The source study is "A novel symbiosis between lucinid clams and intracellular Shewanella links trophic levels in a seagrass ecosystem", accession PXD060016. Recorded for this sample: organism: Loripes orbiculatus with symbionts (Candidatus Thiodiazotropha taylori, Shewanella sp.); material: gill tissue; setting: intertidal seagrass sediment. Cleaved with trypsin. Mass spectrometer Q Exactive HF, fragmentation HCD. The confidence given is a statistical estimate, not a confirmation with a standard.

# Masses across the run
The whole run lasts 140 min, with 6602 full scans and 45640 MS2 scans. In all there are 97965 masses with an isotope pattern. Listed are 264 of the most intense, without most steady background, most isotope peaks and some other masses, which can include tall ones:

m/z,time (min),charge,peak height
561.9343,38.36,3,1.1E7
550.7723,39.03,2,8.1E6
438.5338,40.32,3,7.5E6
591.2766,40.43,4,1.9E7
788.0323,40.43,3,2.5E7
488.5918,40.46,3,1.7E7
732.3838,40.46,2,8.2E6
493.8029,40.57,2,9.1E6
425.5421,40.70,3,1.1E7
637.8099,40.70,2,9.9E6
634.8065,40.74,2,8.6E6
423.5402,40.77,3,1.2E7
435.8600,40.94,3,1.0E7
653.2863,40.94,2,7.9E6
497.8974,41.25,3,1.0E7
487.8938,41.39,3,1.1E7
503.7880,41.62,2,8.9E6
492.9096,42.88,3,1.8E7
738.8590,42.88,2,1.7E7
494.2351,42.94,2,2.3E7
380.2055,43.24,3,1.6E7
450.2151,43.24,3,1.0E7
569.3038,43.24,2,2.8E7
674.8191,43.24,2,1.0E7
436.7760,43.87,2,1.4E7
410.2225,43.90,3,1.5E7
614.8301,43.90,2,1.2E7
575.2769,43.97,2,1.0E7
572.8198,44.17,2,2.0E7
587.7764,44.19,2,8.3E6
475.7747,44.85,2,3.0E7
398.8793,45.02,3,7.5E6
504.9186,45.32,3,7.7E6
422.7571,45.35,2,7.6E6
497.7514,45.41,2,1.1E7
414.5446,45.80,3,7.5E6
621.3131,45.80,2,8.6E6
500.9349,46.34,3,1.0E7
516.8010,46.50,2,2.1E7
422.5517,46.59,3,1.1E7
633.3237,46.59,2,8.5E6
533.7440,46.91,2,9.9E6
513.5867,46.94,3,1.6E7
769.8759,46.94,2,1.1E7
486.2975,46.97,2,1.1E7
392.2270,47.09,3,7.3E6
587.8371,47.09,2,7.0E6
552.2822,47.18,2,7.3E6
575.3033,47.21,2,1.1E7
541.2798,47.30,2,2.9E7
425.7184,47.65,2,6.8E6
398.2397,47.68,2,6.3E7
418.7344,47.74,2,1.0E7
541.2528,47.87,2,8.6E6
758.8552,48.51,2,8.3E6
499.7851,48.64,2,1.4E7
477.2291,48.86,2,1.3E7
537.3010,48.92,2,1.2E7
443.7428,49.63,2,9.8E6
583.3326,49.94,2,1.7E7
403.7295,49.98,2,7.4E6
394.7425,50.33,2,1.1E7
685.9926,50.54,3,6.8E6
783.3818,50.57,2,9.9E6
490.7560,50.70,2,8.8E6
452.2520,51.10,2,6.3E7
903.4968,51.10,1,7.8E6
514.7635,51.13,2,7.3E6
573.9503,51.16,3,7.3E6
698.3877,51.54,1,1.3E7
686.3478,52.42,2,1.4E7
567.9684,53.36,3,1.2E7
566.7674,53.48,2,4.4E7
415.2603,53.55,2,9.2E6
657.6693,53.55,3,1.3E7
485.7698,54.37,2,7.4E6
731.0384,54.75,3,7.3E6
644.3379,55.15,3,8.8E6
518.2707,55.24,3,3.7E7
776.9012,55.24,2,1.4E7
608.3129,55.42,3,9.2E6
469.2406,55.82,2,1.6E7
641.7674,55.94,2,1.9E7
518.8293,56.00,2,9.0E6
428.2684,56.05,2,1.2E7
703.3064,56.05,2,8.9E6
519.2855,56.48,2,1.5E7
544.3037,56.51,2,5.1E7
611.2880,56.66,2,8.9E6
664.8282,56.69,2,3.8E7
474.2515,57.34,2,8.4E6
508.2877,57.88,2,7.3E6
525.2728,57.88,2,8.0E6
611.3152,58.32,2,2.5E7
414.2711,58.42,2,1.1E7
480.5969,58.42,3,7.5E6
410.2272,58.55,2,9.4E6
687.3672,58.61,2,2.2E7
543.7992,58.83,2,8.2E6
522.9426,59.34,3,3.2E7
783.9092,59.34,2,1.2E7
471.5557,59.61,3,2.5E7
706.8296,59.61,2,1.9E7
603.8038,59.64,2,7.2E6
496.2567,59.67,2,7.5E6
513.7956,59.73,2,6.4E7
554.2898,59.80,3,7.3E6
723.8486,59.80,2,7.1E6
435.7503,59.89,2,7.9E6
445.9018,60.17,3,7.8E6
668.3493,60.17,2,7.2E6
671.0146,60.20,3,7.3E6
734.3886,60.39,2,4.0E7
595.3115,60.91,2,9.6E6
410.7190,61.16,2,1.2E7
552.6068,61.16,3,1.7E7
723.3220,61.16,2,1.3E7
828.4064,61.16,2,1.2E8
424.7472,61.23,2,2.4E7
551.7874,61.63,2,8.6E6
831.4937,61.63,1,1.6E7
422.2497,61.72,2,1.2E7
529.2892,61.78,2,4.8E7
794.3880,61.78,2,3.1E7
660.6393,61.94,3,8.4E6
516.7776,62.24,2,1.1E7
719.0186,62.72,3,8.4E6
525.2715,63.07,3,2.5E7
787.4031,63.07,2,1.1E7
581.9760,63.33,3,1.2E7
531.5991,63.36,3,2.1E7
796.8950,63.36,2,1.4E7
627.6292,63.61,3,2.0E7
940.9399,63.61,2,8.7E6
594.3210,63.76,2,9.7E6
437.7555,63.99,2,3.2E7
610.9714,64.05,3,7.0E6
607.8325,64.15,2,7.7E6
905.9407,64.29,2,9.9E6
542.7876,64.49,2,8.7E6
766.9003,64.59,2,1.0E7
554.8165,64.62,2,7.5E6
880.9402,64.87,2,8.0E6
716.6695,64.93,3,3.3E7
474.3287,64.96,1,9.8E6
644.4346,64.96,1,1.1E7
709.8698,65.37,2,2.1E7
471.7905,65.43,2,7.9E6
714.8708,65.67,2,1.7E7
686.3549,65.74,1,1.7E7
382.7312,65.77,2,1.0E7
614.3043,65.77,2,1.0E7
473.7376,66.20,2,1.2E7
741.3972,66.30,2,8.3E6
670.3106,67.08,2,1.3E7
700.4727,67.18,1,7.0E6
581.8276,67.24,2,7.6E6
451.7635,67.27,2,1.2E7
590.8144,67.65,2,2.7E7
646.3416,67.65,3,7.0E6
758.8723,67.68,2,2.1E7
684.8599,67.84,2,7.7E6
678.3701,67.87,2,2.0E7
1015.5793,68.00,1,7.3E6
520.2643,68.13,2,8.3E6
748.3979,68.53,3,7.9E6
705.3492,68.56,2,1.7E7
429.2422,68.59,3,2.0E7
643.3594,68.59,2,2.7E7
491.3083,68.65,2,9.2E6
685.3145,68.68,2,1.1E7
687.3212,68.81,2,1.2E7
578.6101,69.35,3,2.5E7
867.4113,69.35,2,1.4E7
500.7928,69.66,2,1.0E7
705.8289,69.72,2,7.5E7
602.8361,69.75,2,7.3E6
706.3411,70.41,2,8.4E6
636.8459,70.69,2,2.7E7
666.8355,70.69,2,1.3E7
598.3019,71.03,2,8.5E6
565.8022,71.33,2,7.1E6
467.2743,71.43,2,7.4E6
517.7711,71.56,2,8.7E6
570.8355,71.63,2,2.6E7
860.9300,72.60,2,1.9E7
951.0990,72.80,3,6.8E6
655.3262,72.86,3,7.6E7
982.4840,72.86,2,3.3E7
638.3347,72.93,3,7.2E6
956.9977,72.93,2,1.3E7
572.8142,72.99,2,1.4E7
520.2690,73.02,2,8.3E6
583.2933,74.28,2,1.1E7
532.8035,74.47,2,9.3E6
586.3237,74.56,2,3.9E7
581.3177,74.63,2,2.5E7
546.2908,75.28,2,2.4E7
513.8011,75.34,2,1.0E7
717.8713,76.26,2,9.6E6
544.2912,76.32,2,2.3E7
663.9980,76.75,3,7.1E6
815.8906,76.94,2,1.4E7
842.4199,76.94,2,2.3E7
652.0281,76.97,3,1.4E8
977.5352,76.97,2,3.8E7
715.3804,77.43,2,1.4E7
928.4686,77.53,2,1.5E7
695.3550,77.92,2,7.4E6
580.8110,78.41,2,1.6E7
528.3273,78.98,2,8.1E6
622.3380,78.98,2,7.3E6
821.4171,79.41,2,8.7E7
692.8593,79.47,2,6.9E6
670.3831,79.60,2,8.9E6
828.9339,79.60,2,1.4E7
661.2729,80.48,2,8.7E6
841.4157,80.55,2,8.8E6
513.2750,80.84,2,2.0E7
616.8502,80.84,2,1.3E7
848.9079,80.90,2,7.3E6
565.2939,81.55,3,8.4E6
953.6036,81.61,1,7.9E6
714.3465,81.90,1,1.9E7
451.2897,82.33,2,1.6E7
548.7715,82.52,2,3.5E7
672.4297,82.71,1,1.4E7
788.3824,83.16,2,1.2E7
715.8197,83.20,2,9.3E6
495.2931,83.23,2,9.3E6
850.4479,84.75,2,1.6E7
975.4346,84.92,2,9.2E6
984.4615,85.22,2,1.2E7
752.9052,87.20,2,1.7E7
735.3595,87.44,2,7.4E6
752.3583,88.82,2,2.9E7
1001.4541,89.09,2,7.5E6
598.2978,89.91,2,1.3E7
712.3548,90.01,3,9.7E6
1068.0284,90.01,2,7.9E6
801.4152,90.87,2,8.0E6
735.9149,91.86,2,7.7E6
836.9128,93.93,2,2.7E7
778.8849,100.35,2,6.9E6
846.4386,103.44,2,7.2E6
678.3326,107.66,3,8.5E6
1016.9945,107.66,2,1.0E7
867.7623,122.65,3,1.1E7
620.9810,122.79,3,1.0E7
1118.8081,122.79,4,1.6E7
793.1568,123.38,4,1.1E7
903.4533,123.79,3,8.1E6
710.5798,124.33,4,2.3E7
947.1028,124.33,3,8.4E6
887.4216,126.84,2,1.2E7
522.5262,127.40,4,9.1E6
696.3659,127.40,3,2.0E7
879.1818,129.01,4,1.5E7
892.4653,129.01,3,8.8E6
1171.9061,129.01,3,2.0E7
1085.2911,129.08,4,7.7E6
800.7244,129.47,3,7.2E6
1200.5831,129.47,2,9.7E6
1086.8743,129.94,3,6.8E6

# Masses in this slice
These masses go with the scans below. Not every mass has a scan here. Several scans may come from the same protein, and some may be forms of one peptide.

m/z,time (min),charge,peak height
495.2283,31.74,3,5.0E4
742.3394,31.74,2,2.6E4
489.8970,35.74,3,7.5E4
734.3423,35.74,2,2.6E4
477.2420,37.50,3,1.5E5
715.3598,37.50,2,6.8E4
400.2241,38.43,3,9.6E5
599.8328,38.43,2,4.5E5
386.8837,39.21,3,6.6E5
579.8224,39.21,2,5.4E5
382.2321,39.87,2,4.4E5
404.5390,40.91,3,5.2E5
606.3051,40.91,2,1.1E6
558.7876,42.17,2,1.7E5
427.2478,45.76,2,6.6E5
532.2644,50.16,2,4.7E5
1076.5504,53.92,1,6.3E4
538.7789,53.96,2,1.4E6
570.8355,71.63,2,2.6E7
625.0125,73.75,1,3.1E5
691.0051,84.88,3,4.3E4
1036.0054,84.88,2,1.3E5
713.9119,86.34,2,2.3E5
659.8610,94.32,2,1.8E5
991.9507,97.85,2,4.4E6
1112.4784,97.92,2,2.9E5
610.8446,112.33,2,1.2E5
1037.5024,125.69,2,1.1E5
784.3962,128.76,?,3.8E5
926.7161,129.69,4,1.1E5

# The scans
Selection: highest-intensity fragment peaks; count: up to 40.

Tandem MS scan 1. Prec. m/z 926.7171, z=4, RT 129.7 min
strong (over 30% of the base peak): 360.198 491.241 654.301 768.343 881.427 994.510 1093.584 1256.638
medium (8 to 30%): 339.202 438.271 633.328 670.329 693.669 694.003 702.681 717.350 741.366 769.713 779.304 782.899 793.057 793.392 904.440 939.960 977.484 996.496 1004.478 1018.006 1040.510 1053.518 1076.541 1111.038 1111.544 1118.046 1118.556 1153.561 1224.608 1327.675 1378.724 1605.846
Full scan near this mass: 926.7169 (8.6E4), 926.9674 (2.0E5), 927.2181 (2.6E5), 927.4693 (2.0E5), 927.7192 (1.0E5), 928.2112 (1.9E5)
Best hit: AGVPIQVIDYVEHAIGEGADAEAAAYVLLNYMGQR, probability 0.90
From: 2-isopropylmalate synthase (JAZ07_00235, A0A9E4N2G8, Candidatus Thiodiazotropha)
Marked peaks: 768.343 is y6 | 881.427 is y7 | 994.510 is y8 | 1093.584 is y9 | 360.198 is y3 | 1256.638 is y10 | 654.301 is y5 | 491.241 is y4 | 1118.556 is b22++ isotope | 1224.608 is b25++ | 1327.675 is y11 | 1018.006 is b20++ | 1153.561 is b23++ | 1605.846 is b15 | 339.202 is int(PIQ) | 977.484 is y8-NH3 | 1053.518 is b21++ | 1118.046 is b22++ | 438.271 is b5 | 1076.541 is y9-NH3

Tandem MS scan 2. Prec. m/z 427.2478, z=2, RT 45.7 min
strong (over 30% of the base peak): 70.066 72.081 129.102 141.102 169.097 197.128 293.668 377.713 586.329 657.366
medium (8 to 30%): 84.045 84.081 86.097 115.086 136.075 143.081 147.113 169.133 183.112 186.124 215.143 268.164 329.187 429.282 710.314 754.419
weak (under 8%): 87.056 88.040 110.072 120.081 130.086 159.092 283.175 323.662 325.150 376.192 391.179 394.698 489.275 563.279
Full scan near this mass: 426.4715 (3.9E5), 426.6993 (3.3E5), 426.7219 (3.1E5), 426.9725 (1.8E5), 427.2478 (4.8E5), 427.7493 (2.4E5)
Best hit: VPAPLNSR, probability 0.99
From: Thiol:disulfide interchange protein (JAZ07_17215, A0A9E4N5Y9, Candidatus Thiodiazotropha)
Marked peaks: 586.329 is y5 | 377.713 is y7++ | 293.668 is y5++ | 70.066 is Imm-P | 72.081 is Imm-V | 169.097 is int(PA) | 657.366 is y6 | 141.102 is int(PA-CO) | 197.128 is b2 | 169.133 is a2 | 86.097 is Imm-L/I | 754.419 is y7 | 268.164 is b3 | 329.187 is y6++ | 87.056 is Imm-N | 489.275 is y4 | 376.192 is y3

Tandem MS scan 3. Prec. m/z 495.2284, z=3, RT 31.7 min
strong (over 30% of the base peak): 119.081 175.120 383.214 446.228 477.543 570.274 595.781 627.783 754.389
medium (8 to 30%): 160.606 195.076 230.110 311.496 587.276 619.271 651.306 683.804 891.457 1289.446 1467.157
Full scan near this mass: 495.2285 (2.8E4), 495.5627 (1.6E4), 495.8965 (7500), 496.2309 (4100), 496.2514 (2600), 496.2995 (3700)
Best hit: TQDM[Oxidation]THGNSLAHR, probability 0.99
From: Large ribosomal subunit protein uL3 (rplC, A0A1S2AJB0, Shewanella algae)
Marked peaks: 627.783 is y11++ | 595.781 is y11-CH4SO++ | 754.389 is y7 | 383.214 is y3 | 570.274 is y10++ | 175.120 is y1 | 446.228 is y8++ | 230.110 is b2 | 619.271 is y11-NH3++ | 891.457 is y8

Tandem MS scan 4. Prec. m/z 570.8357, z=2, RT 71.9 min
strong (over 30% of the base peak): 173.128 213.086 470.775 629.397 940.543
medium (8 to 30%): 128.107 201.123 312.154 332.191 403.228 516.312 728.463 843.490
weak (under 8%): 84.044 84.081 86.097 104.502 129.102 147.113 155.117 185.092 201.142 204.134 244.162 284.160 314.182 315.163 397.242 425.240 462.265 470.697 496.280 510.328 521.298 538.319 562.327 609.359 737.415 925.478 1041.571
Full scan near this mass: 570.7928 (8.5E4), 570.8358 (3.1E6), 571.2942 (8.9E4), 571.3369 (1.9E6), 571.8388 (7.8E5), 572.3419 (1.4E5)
Best hit: unknown

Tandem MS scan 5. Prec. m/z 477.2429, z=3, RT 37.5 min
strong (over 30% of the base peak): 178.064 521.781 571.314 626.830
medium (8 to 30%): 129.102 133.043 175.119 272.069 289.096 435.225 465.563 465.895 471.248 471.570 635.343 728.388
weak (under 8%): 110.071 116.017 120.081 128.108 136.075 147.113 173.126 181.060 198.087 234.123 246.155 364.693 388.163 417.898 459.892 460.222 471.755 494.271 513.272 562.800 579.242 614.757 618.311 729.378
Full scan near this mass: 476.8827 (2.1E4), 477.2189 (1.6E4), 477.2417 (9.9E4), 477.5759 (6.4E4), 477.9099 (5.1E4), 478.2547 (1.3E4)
Best hit: C[Carbamidomethyl]QVTGRPHGVYR, probability 0.99
From: Small ribosomal subunit protein uS14 (rpsN, A0A9E4U1I1, Candidatus Thiodiazotropha)
Marked peaks: 571.314 is y10++ | 521.781 is y9++ | 626.830 is y11-NH3++ | 289.096 is b2 | 471.570 is precursor-NH3+++ | 133.043 is a1 | 635.343 is y11++ | 728.388 is y6 | 272.069 is b2-NH3 | 175.119 is y1 | 562.800 is y10-NH3++ | 513.272 is y9-NH3++ | 388.163 is b3 | 494.271 is y4 | 110.071 is Imm-H | 364.693 is y6++ | 136.075 is Imm-Y

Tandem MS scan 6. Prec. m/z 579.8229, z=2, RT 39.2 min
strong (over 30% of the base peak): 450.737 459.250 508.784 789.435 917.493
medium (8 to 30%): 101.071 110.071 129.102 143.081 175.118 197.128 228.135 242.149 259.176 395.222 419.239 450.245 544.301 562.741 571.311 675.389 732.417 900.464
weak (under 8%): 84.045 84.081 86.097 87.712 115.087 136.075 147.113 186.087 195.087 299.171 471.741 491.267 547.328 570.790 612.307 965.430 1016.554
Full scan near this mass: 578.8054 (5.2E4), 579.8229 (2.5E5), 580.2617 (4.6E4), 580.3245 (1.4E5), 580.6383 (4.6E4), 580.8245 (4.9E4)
Best hit: AAVQGGGAKPFR, probability 0.99
From: Large ribosomal subunit protein uL4 (rplD, A0A9E4T2C1, Candidatus Thiodiazotropha)
Marked peaks: 789.435 is y8 | 508.784 is y10++ | 459.250 is y9++ | 917.493 is y9 | 450.737 is y9-NH3++ | 419.239 is y3 | 732.417 is y7 | 242.149 is b3 | 228.135 is int(VQ) | 395.222 is y8++ | 143.081 is b2 | 101.071 is Imm-Q | 571.311 is precursor-NH3++ | 900.464 is y9-NH3 | 175.118 is y1 | 544.301 is y11++ | 675.389 is y6 | 84.081 is Imm-K-NH3 | 84.045 is Imm-Q-NH3 | 115.087 is a2 | 547.328 is y4 | 1016.554 is y10 | 299.171 is int(AVQ) | 612.307 is b8 | 186.087 is int(QG)

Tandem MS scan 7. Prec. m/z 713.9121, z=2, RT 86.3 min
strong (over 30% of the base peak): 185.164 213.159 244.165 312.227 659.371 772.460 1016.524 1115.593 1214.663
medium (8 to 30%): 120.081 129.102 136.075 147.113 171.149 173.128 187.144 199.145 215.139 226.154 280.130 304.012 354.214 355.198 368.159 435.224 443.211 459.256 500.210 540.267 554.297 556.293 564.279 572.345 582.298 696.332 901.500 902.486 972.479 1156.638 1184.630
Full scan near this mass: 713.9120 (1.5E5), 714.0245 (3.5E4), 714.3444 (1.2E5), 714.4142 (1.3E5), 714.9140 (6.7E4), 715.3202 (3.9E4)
Best hit: LVVVDEISISQPK, probability 0.99
From: Large ribosomal subunit protein uL4 (rplD, A0A9E4T2C1, Candidatus Thiodiazotropha)
Marked peaks: 213.159 is b2 | 1016.524 is y9 | 1115.593 is y10 | 185.164 is a2 | 1214.663 is y11 | 659.371 is y6 | 312.227 is b3 | 244.165 is y2 | 772.460 is y7 | 171.149 is int(VV-CO) | 459.256 is y4 | 129.102 is y1-H2O | 901.500 is y8 | 199.145 is int(VV) | 443.211 is int(VVDE) | 226.154 is y2-H2O | 572.345 is y5 | 355.198 is y3-NH3 | 354.214 is y3-H2O | 147.113 is y1

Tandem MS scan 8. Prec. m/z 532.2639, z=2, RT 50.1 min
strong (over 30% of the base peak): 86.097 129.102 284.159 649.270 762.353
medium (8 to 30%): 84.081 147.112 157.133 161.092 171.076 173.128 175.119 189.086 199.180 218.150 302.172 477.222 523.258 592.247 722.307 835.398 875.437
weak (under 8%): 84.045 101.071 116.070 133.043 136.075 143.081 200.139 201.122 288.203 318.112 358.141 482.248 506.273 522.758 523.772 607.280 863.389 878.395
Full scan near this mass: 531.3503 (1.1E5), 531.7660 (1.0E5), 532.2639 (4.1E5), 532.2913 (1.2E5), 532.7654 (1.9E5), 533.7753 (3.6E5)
Best hit: STIIGDAC[Carbamidomethyl]AR, probability 0.98
Marked peaks: 649.270 is y6 | 86.097 is Imm-L/I | 762.353 is y7 | 284.159 is b3-H2O | 477.222 is y4 | 302.172 is b3 | 875.437 is y8 | 189.086 is b2 | 175.119 is y1 | 161.092 is a2 | 171.076 is b2-H2O | 592.247 is y5 | 523.258 is precursor-H2O++ | 133.043 is Imm-C(cam)

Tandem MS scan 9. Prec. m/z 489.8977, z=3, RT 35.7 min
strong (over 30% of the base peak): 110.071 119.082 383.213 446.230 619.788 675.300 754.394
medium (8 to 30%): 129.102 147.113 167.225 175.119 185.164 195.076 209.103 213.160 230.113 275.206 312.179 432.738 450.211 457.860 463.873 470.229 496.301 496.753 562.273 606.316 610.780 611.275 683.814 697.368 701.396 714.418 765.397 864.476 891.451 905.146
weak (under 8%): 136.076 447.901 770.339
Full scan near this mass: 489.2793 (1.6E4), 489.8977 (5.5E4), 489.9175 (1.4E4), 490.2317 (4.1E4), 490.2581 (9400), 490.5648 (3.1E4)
Compared with scan 3, the neutral mass is about 15.99 Da lighter. Recurring here: scan 3's b2, y1, y3, y7, y8 and y8++. Moved by the same mass, divided by the ion's charge: that scan's y10++ to 562.273, y11++ to 619.788.
Best hit: TQDMTHGNSLAHR, probability 0.99
From: Large ribosomal subunit protein uL3 (rplC, A0A1S2AJB0, Shewanella algae)
Marked peaks: 619.788 is y11++ | 754.394 is y7 | 675.300 is y12-NH3++ | 110.071 is Imm-H | 446.230 is y8++ | 383.213 is y3 | 496.753 is y9++ | 562.273 is y10++ | 230.113 is b2 | 175.119 is y1 | 611.275 is y11-NH3++ | 891.451 is y8 | 697.368 is y6 | 683.814 is y12++ | 312.179 is y2 | 209.103 is int(AH) | 610.780 is y11-H2O++ | 496.301 is y4

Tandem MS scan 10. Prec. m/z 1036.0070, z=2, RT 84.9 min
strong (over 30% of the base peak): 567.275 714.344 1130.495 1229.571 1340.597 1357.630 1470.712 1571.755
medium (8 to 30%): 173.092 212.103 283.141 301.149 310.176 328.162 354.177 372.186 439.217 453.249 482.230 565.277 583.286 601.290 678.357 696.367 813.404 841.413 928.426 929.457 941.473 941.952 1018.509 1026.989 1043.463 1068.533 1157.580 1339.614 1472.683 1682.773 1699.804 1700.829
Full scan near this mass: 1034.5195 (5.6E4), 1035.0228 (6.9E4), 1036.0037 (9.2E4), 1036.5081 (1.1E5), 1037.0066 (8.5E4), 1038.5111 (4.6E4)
Best hit: TAAGAQTIQVSDDVFGAEYK, probability 0.99
From: Large ribosomal subunit protein uL4 (rplD, A0A9E4T2C1, Candidatus Thiodiazotropha)
Marked peaks: 1130.495 is y10 | 1357.630 is y12 | 1470.712 is y13 | 1571.755 is y14 | 1229.571 is y11 | 714.344 is y6 | 1340.597 is y12-NH3 | 567.275 is y5 | 583.286 is b7-H2O | 310.176 is y2 | 354.177 is b5-H2O | 696.367 is b8-H2O | 1699.804 is y15 | 372.186 is b5 | 439.217 is y3 | 1026.989 is precursor-H2O++ | 1682.773 is y15-NH3 | 173.092 is b2 | 928.426 is y8 | 482.230 is b6-H2O | 1043.463 is y9 | 328.162 is int(AGAQ) | 283.141 is b4-H2O | 601.290 is b7 | 1339.614 is y12-H2O | 841.413 is y15-H2O++ | 301.149 is b4 | 813.404 is y7

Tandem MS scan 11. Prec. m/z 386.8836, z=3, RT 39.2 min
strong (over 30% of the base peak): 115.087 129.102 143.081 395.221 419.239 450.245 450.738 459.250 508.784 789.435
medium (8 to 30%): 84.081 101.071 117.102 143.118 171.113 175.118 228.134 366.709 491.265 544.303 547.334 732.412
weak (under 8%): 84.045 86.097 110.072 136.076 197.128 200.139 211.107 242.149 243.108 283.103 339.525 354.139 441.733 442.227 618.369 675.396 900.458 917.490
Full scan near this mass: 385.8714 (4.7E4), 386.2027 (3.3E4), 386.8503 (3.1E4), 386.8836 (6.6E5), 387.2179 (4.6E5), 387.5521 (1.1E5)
Same neutral mass as scan 6, at another charge and at about the same time. Recurring here: that scan's y6, y7, y8, y8++, y9, y9++, y10++ and y11++.
Best hit: AAVQGGGAKPFR, probability 0.99
From: Large ribosomal subunit protein uL4 (rplD, A0A9E4T2C1, Candidatus Thiodiazotropha)
Marked peaks: 450.738 is y9-NH3++ | 789.435 is y8 | 395.221 is y8++ | 115.087 is a2 | 419.239 is y3 | 459.250 is y9++ | 508.784 is y10++ | 143.081 is b2 | 143.118 is int(AV-CO) | 228.134 is int(VQ) | 175.118 is y1 | 84.081 is Imm-K-NH3 | 544.303 is y11++ | 732.412 is y7 | 547.334 is y4 | 101.071 is Imm-Q | 171.113 is int(AV) | 366.709 is y7++ | 917.490 is y9 | 84.045 is Imm-Q-NH3 | 675.396 is y6 | 200.139 is int(AK) | 900.458 is y9-NH3 | 242.149 is b3 | 339.525 is y10+++ | 618.369 is y5 | 243.108 is int(QGG)

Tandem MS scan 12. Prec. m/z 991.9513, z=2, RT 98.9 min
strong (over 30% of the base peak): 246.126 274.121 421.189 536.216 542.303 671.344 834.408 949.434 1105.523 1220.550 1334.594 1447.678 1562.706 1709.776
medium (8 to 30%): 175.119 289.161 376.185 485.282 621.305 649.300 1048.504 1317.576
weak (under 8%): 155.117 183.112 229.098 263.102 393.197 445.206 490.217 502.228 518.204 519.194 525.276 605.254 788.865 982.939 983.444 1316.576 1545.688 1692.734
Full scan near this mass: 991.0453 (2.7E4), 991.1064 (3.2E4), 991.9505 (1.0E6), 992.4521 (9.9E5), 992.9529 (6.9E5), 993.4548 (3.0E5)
Best hit: unknown

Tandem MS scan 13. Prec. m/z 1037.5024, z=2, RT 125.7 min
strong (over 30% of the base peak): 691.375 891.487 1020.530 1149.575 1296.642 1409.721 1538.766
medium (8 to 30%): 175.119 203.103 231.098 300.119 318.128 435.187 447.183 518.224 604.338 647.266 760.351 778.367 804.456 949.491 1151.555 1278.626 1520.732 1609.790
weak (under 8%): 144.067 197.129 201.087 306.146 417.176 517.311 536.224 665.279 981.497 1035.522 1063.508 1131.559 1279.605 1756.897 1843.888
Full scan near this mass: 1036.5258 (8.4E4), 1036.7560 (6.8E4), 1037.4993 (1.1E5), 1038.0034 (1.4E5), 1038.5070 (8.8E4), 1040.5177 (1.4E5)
Best hit: TESFAELFEESLSSTQLR, probability 0.99
From: 30S ribosomal protein S1 (rpsA, A0A944M7N8, Candidatus Thiodiazotropha)
Marked peaks: 1296.642 is y11 | 1149.575 is y10 | 691.375 is y6 | 1409.721 is y12 | 1020.530 is y9 | 891.487 is y8 | 1538.766 is y13 | 1609.790 is y14 | 231.098 is b2 | 804.456 is y7 | 647.266 is b6-H2O | 604.338 is y5 | 778.367 is b7 | 1278.626 is y11-H2O | 300.119 is b3-H2O | 175.119 is y1 | 760.351 is b7-H2O | 318.128 is b3 | 435.187 is int(ESFA) | 447.183 is b4-H2O | 518.224 is b5-H2O | 203.103 is a2 | 1520.732 is y13-H2O | 665.279 is b6 | 517.311 is y4 | 306.146 is int(SFA) | 1131.559 is y10-H2O | 1843.888 is y16 | 1756.897 is y15 | 1279.605 is y11-NH3 | 201.087 is int(AE)

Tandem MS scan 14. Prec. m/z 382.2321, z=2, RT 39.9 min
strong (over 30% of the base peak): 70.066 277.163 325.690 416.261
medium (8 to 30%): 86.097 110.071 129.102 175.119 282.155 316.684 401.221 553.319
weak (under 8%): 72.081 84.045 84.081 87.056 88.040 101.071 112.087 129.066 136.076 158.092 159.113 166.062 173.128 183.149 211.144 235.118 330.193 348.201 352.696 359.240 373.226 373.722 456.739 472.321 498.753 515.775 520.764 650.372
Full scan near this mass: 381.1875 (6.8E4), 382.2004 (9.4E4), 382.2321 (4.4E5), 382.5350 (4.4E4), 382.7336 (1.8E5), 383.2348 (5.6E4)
Best hit: LPHGALR, probability 0.98
Marked peaks: 277.163 is y5++ | 325.690 is y6++ | 416.261 is y4 | 70.066 is Imm-P | 110.071 is Imm-H | 553.319 is y5 | 86.097 is Imm-L/I | 175.119 is y1 | 183.149 is a2 | 235.118 is int(PH) | 373.226 is precursor-H2O++ | 211.144 is b2 | 650.372 is y6 | 112.087 is Imm-R-NH3 | 348.201 is b3 | 101.071 is int(GA-CO) | 129.066 is int(GA) | 373.722 is precursor-NH3++ | 330.193 is b3-H2O | 359.240 is y3 | 158.092 is y1-NH3

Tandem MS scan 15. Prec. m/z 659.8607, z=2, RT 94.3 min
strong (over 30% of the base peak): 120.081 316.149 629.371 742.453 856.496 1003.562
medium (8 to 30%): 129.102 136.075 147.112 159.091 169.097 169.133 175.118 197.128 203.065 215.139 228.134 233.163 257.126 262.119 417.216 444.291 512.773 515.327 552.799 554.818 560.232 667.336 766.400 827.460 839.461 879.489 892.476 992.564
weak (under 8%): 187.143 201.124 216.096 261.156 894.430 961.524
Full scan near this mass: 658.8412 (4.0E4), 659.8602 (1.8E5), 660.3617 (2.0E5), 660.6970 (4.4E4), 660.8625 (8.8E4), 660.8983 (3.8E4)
Best hit: SDLFNINAGIVR, probability 0.99
From: Malate dehydrogenase (mdh, A0A2T3GWB3, Shewanella algae)
Marked peaks: 856.496 is y8 | 629.371 is y6 | 1003.562 is y9 | 120.081 is Imm-F | 742.453 is y7 | 316.149 is b3 | 203.065 is b2 | 515.327 is y5 | 175.118 is y1 | 444.291 is y4 | 560.232 is b5-NH3 | 262.119 is int(FN) | 233.163 is int(LF-CO) | 228.134 is int(NI) | 261.156 is int(LF)

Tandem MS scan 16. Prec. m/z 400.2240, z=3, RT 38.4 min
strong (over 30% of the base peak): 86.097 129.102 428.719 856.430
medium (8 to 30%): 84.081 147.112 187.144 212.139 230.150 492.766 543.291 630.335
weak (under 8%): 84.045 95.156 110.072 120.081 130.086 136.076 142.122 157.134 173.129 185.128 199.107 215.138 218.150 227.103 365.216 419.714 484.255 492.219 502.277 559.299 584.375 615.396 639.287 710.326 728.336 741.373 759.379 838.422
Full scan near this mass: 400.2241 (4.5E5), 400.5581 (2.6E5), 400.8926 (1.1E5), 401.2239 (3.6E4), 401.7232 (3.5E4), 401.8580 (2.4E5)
Best hit: ITKPEAGHFAK, probability 0.99
From: Large ribosomal subunit protein uL3 (rplC, A0A1S2AJB0, Shewanella algae)
Marked peaks: 129.102 is y1-H2O | 86.097 is Imm-L/I | 856.430 is y8 | 428.719 is y8++ | 84.081 is Imm-K-NH3 | 230.150 is int(TK) | 492.766 is y9++ | 630.335 is y6 | 212.139 is int(TK-H2O) | 147.112 is y1 | 187.144 is a2 | 543.291 is y10++ | 759.379 is y7 | 110.072 is Imm-H | 639.287 is int(PEAGHF) | 130.086 is y1-NH3 | 120.081 is Imm-F | 838.422 is y8-H2O | 84.045 is Imm-E-H2O | 492.219 is int(PEAGH) | 227.103 is int(PE) | 215.138 is b2 | 559.299 is y5 | 199.107 is int(PE-CO) | 365.216 is y3 | 218.150 is y2 | 484.255 is y9-NH3++ | 419.714 is y8-H2O++ | 502.277 is y4 | 741.373 is y7-H2O

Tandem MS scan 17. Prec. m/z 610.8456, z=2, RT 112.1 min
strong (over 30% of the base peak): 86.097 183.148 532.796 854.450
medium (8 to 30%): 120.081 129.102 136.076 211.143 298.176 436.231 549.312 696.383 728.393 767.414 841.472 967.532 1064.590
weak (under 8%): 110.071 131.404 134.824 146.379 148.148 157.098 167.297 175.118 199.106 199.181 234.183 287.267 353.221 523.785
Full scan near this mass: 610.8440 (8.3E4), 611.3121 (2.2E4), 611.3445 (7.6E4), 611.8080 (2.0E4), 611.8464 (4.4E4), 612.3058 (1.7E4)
Best hit: no confident match

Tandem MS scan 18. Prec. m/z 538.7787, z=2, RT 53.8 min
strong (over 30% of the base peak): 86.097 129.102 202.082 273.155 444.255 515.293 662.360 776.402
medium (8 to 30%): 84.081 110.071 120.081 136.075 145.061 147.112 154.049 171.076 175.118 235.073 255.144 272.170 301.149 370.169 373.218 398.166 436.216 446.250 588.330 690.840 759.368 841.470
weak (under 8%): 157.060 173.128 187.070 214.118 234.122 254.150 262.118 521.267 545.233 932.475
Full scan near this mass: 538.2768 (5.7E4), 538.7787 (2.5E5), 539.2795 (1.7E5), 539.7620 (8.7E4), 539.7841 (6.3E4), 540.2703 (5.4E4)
Best hit: SGGVNFAATPR, probability 0.99
From: Large ribosomal subunit protein uL4 (rplD, A0A9E4T2C1, Candidatus Thiodiazotropha)
Marked peaks: 776.402 is y7 | 515.293 is y5 | 662.360 is y6 | 273.155 is a4 | 444.255 is y4 | 202.082 is b3 | 272.170 is y2 | 120.081 is Imm-F | 175.118 is y1 | 398.166 is b5-NH3 | 145.061 is b2 | 373.218 is y3 | 301.149 is b4 | 759.368 is y7-NH3 | 255.144 is y2-NH3 | 262.118 is int(NF) | 234.122 is int(NF-CO) | 214.118 is int(VN) | 545.233 is b6-NH3

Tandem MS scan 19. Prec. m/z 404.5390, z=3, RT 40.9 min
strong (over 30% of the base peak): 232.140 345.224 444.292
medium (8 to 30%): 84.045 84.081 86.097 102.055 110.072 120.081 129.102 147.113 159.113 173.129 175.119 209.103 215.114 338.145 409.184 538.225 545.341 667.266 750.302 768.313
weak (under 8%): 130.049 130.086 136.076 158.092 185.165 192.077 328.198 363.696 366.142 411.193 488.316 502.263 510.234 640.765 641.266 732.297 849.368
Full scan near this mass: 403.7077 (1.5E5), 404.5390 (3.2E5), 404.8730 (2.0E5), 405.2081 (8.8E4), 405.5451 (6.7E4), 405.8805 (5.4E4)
Best hit: AHEAEETVIGR, probability 0.99
From: 30S ribosomal protein S1 (rpsA, A0A944M7N8, Candidatus Thiodiazotropha)
Marked peaks: 345.224 is y3 | 232.140 is y2 | 444.292 is y4 | 86.097 is Imm-L/I | 175.119 is y1 | 538.225 is b5 | 209.103 is b2 | 338.145 is b3 | 750.302 is b7-H2O | 102.055 is Imm-E | 667.266 is b6 | 545.341 is y5 | 409.184 is b4 | 84.045 is Imm-E-H2O | 110.072 is Imm-H | 768.313 is b7 | 215.114 is y2-NH3 | 158.092 is y1-NH3 | 328.198 is y3-NH3 | 849.368 is b8-H2O

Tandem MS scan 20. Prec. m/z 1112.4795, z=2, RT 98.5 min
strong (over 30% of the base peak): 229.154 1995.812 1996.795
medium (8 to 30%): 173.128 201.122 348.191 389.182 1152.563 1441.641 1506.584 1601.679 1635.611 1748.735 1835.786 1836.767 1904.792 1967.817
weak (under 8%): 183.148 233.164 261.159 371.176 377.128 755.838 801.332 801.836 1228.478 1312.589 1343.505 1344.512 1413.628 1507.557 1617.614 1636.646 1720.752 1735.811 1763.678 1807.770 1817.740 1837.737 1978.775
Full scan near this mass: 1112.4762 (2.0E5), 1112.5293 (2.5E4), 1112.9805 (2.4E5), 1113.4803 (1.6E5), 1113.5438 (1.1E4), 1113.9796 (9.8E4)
Best hit: not identified

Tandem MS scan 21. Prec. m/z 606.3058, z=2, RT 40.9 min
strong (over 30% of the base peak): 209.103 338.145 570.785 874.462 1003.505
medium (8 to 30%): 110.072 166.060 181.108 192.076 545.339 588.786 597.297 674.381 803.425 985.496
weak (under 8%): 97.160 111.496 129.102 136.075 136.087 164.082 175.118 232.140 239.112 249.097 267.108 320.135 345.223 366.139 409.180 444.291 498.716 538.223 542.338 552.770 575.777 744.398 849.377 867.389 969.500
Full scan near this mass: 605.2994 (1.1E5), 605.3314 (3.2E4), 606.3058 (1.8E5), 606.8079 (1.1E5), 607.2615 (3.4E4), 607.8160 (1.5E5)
Same neutral mass as scan 19, in a different charge state and at about the same time. Shared peaks include scan 19's b3, b4, b5, y1, y2, y3, y4 and y5.
Best hit: AHEAEETVIGR, probability 0.99
From: 30S ribosomal protein S1 (rpsA, A0A944M7N8, Candidatus Thiodiazotropha)
Marked peaks: 209.103 is b2 | 1003.505 is y9 | 874.462 is y8 | 570.785 is y10++ | 338.145 is b3 | 803.425 is y7 | 181.108 is a2 | 985.496 is y9-H2O | 110.072 is Imm-H | 674.381 is y6 | 597.297 is precursor-H2O++ | 545.339 is y5 | 320.135 is b3-H2O | 175.118 is y1 | 409.180 is b4 | 232.140 is y2 | 267.108 is int(HE) | 538.223 is b5 | 345.223 is y3 | 444.291 is y4 | 849.377 is b8-H2O | 239.112 is int(HE-CO) | 249.097 is int(HE-H2O) | 867.389 is b8

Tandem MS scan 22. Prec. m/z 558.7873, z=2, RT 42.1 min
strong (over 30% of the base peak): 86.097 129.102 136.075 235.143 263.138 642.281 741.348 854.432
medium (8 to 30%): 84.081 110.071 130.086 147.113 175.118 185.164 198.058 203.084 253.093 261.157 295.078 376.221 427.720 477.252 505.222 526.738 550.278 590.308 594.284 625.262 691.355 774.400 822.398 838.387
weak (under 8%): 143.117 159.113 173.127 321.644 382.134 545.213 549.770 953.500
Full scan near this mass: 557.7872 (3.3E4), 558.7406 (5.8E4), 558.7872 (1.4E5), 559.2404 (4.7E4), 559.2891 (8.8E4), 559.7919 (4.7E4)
Best hit: YVLVHDENK, probability 0.99
Marked peaks: 235.143 is a2 | 136.075 is Imm-Y | 854.432 is y7 | 263.138 is b2 | 642.281 is y5 | 741.348 is y6 | 129.102 is y1-H2O | 86.097 is Imm-L/I | 147.113 is y1 | 110.071 is Imm-H | 427.720 is y7++ | 84.081 is Imm-K-NH3 | 376.221 is b3 | 505.222 is y4 | 130.086 is y1-NH3 | 253.093 is int(HD) | 261.157 is y2 | 477.252 is y8++ | 953.500 is y8 | 321.644 is y5++ | 382.134 is int(HDE)

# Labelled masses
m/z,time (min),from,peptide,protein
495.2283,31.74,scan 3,TQDM[Oxidation]THGNSLAHR,rplC
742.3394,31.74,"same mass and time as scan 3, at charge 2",TQDM[Oxidation]THGNSLAHR,rplC
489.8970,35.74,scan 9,TQDMTHGNSLAHR,rplC
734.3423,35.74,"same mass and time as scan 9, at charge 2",TQDMTHGNSLAHR,rplC
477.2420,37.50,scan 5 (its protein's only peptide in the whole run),C[Carbamidomethyl]QVTGRPHGVYR,rpsN (rests on one peptide)
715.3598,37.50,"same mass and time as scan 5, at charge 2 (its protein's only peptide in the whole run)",C[Carbamidomethyl]QVTGRPHGVYR,rpsN (rests on one peptide)
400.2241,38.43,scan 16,ITKPEAGHFAK,rplC
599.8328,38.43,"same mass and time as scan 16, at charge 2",ITKPEAGHFAK,rplC
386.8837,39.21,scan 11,AAVQGGGAKPFR,rplD
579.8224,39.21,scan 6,AAVQGGGAKPFR,rplD
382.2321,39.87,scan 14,LPHGALR,-
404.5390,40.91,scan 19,AHEAEETVIGR,rpsA
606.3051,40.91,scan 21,AHEAEETVIGR,rpsA
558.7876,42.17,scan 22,YVLVHDENK,-
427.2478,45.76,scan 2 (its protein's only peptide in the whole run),VPAPLNSR,Thiol:disulfide interchange protein (A0A9E4N5Y9) (rests on one peptide)
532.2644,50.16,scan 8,STIIGDAC[Carbamidomethyl]AR,-
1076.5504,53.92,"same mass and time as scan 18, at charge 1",SGGVNFAATPR,rplD
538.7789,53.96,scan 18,SGGVNFAATPR,rplD
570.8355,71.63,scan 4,unlabelled,-
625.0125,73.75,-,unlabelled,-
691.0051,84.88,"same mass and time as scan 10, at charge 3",TAAGAQTIQVSDDVFGAEYK,rplD
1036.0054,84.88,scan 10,TAAGAQTIQVSDDVFGAEYK,rplD
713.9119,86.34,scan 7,LVVVDEISISQPK,rplD
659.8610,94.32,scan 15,SDLFNINAGIVR,mdh
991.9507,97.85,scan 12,unlabelled,-
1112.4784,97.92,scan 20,unlabelled,-
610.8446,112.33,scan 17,unlabelled,-
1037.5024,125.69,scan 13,TESFAELFEESLSSTQLR,rpsA
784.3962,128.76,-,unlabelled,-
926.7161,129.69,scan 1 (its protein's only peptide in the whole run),AGVPIQVIDYVEHAIGEGADAEAAAYVLLNYMGQR,2-isopropylmalate synthase (A0A9E4N2G8) (rests on one peptide)

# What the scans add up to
- Scans 3, 9 and 16: 2 peptides of Large ribosomal subunit protein uL3 (rplC, A0A1S2AJB0, Shewanella algae). These scans cover residues 61-71 and 132-144 of its 212 residues.
- Scans 6, 7, 10, 11 and 18: 4 peptides of Large ribosomal subunit protein uL4 (rplD, A0A9E4T2C1, Candidatus Thiodiazotropha). These scans cover residues 7-26, 52-63, 82-92 and 120-132 of its 203 residues.
- Scans 13, 19 and 21: 2 peptides of 30S ribosomal protein S1 (rpsA, A0A944M7N8, Candidatus Thiodiazotropha). These scans cover residues 2-19 and 101-111 of its 558 residues.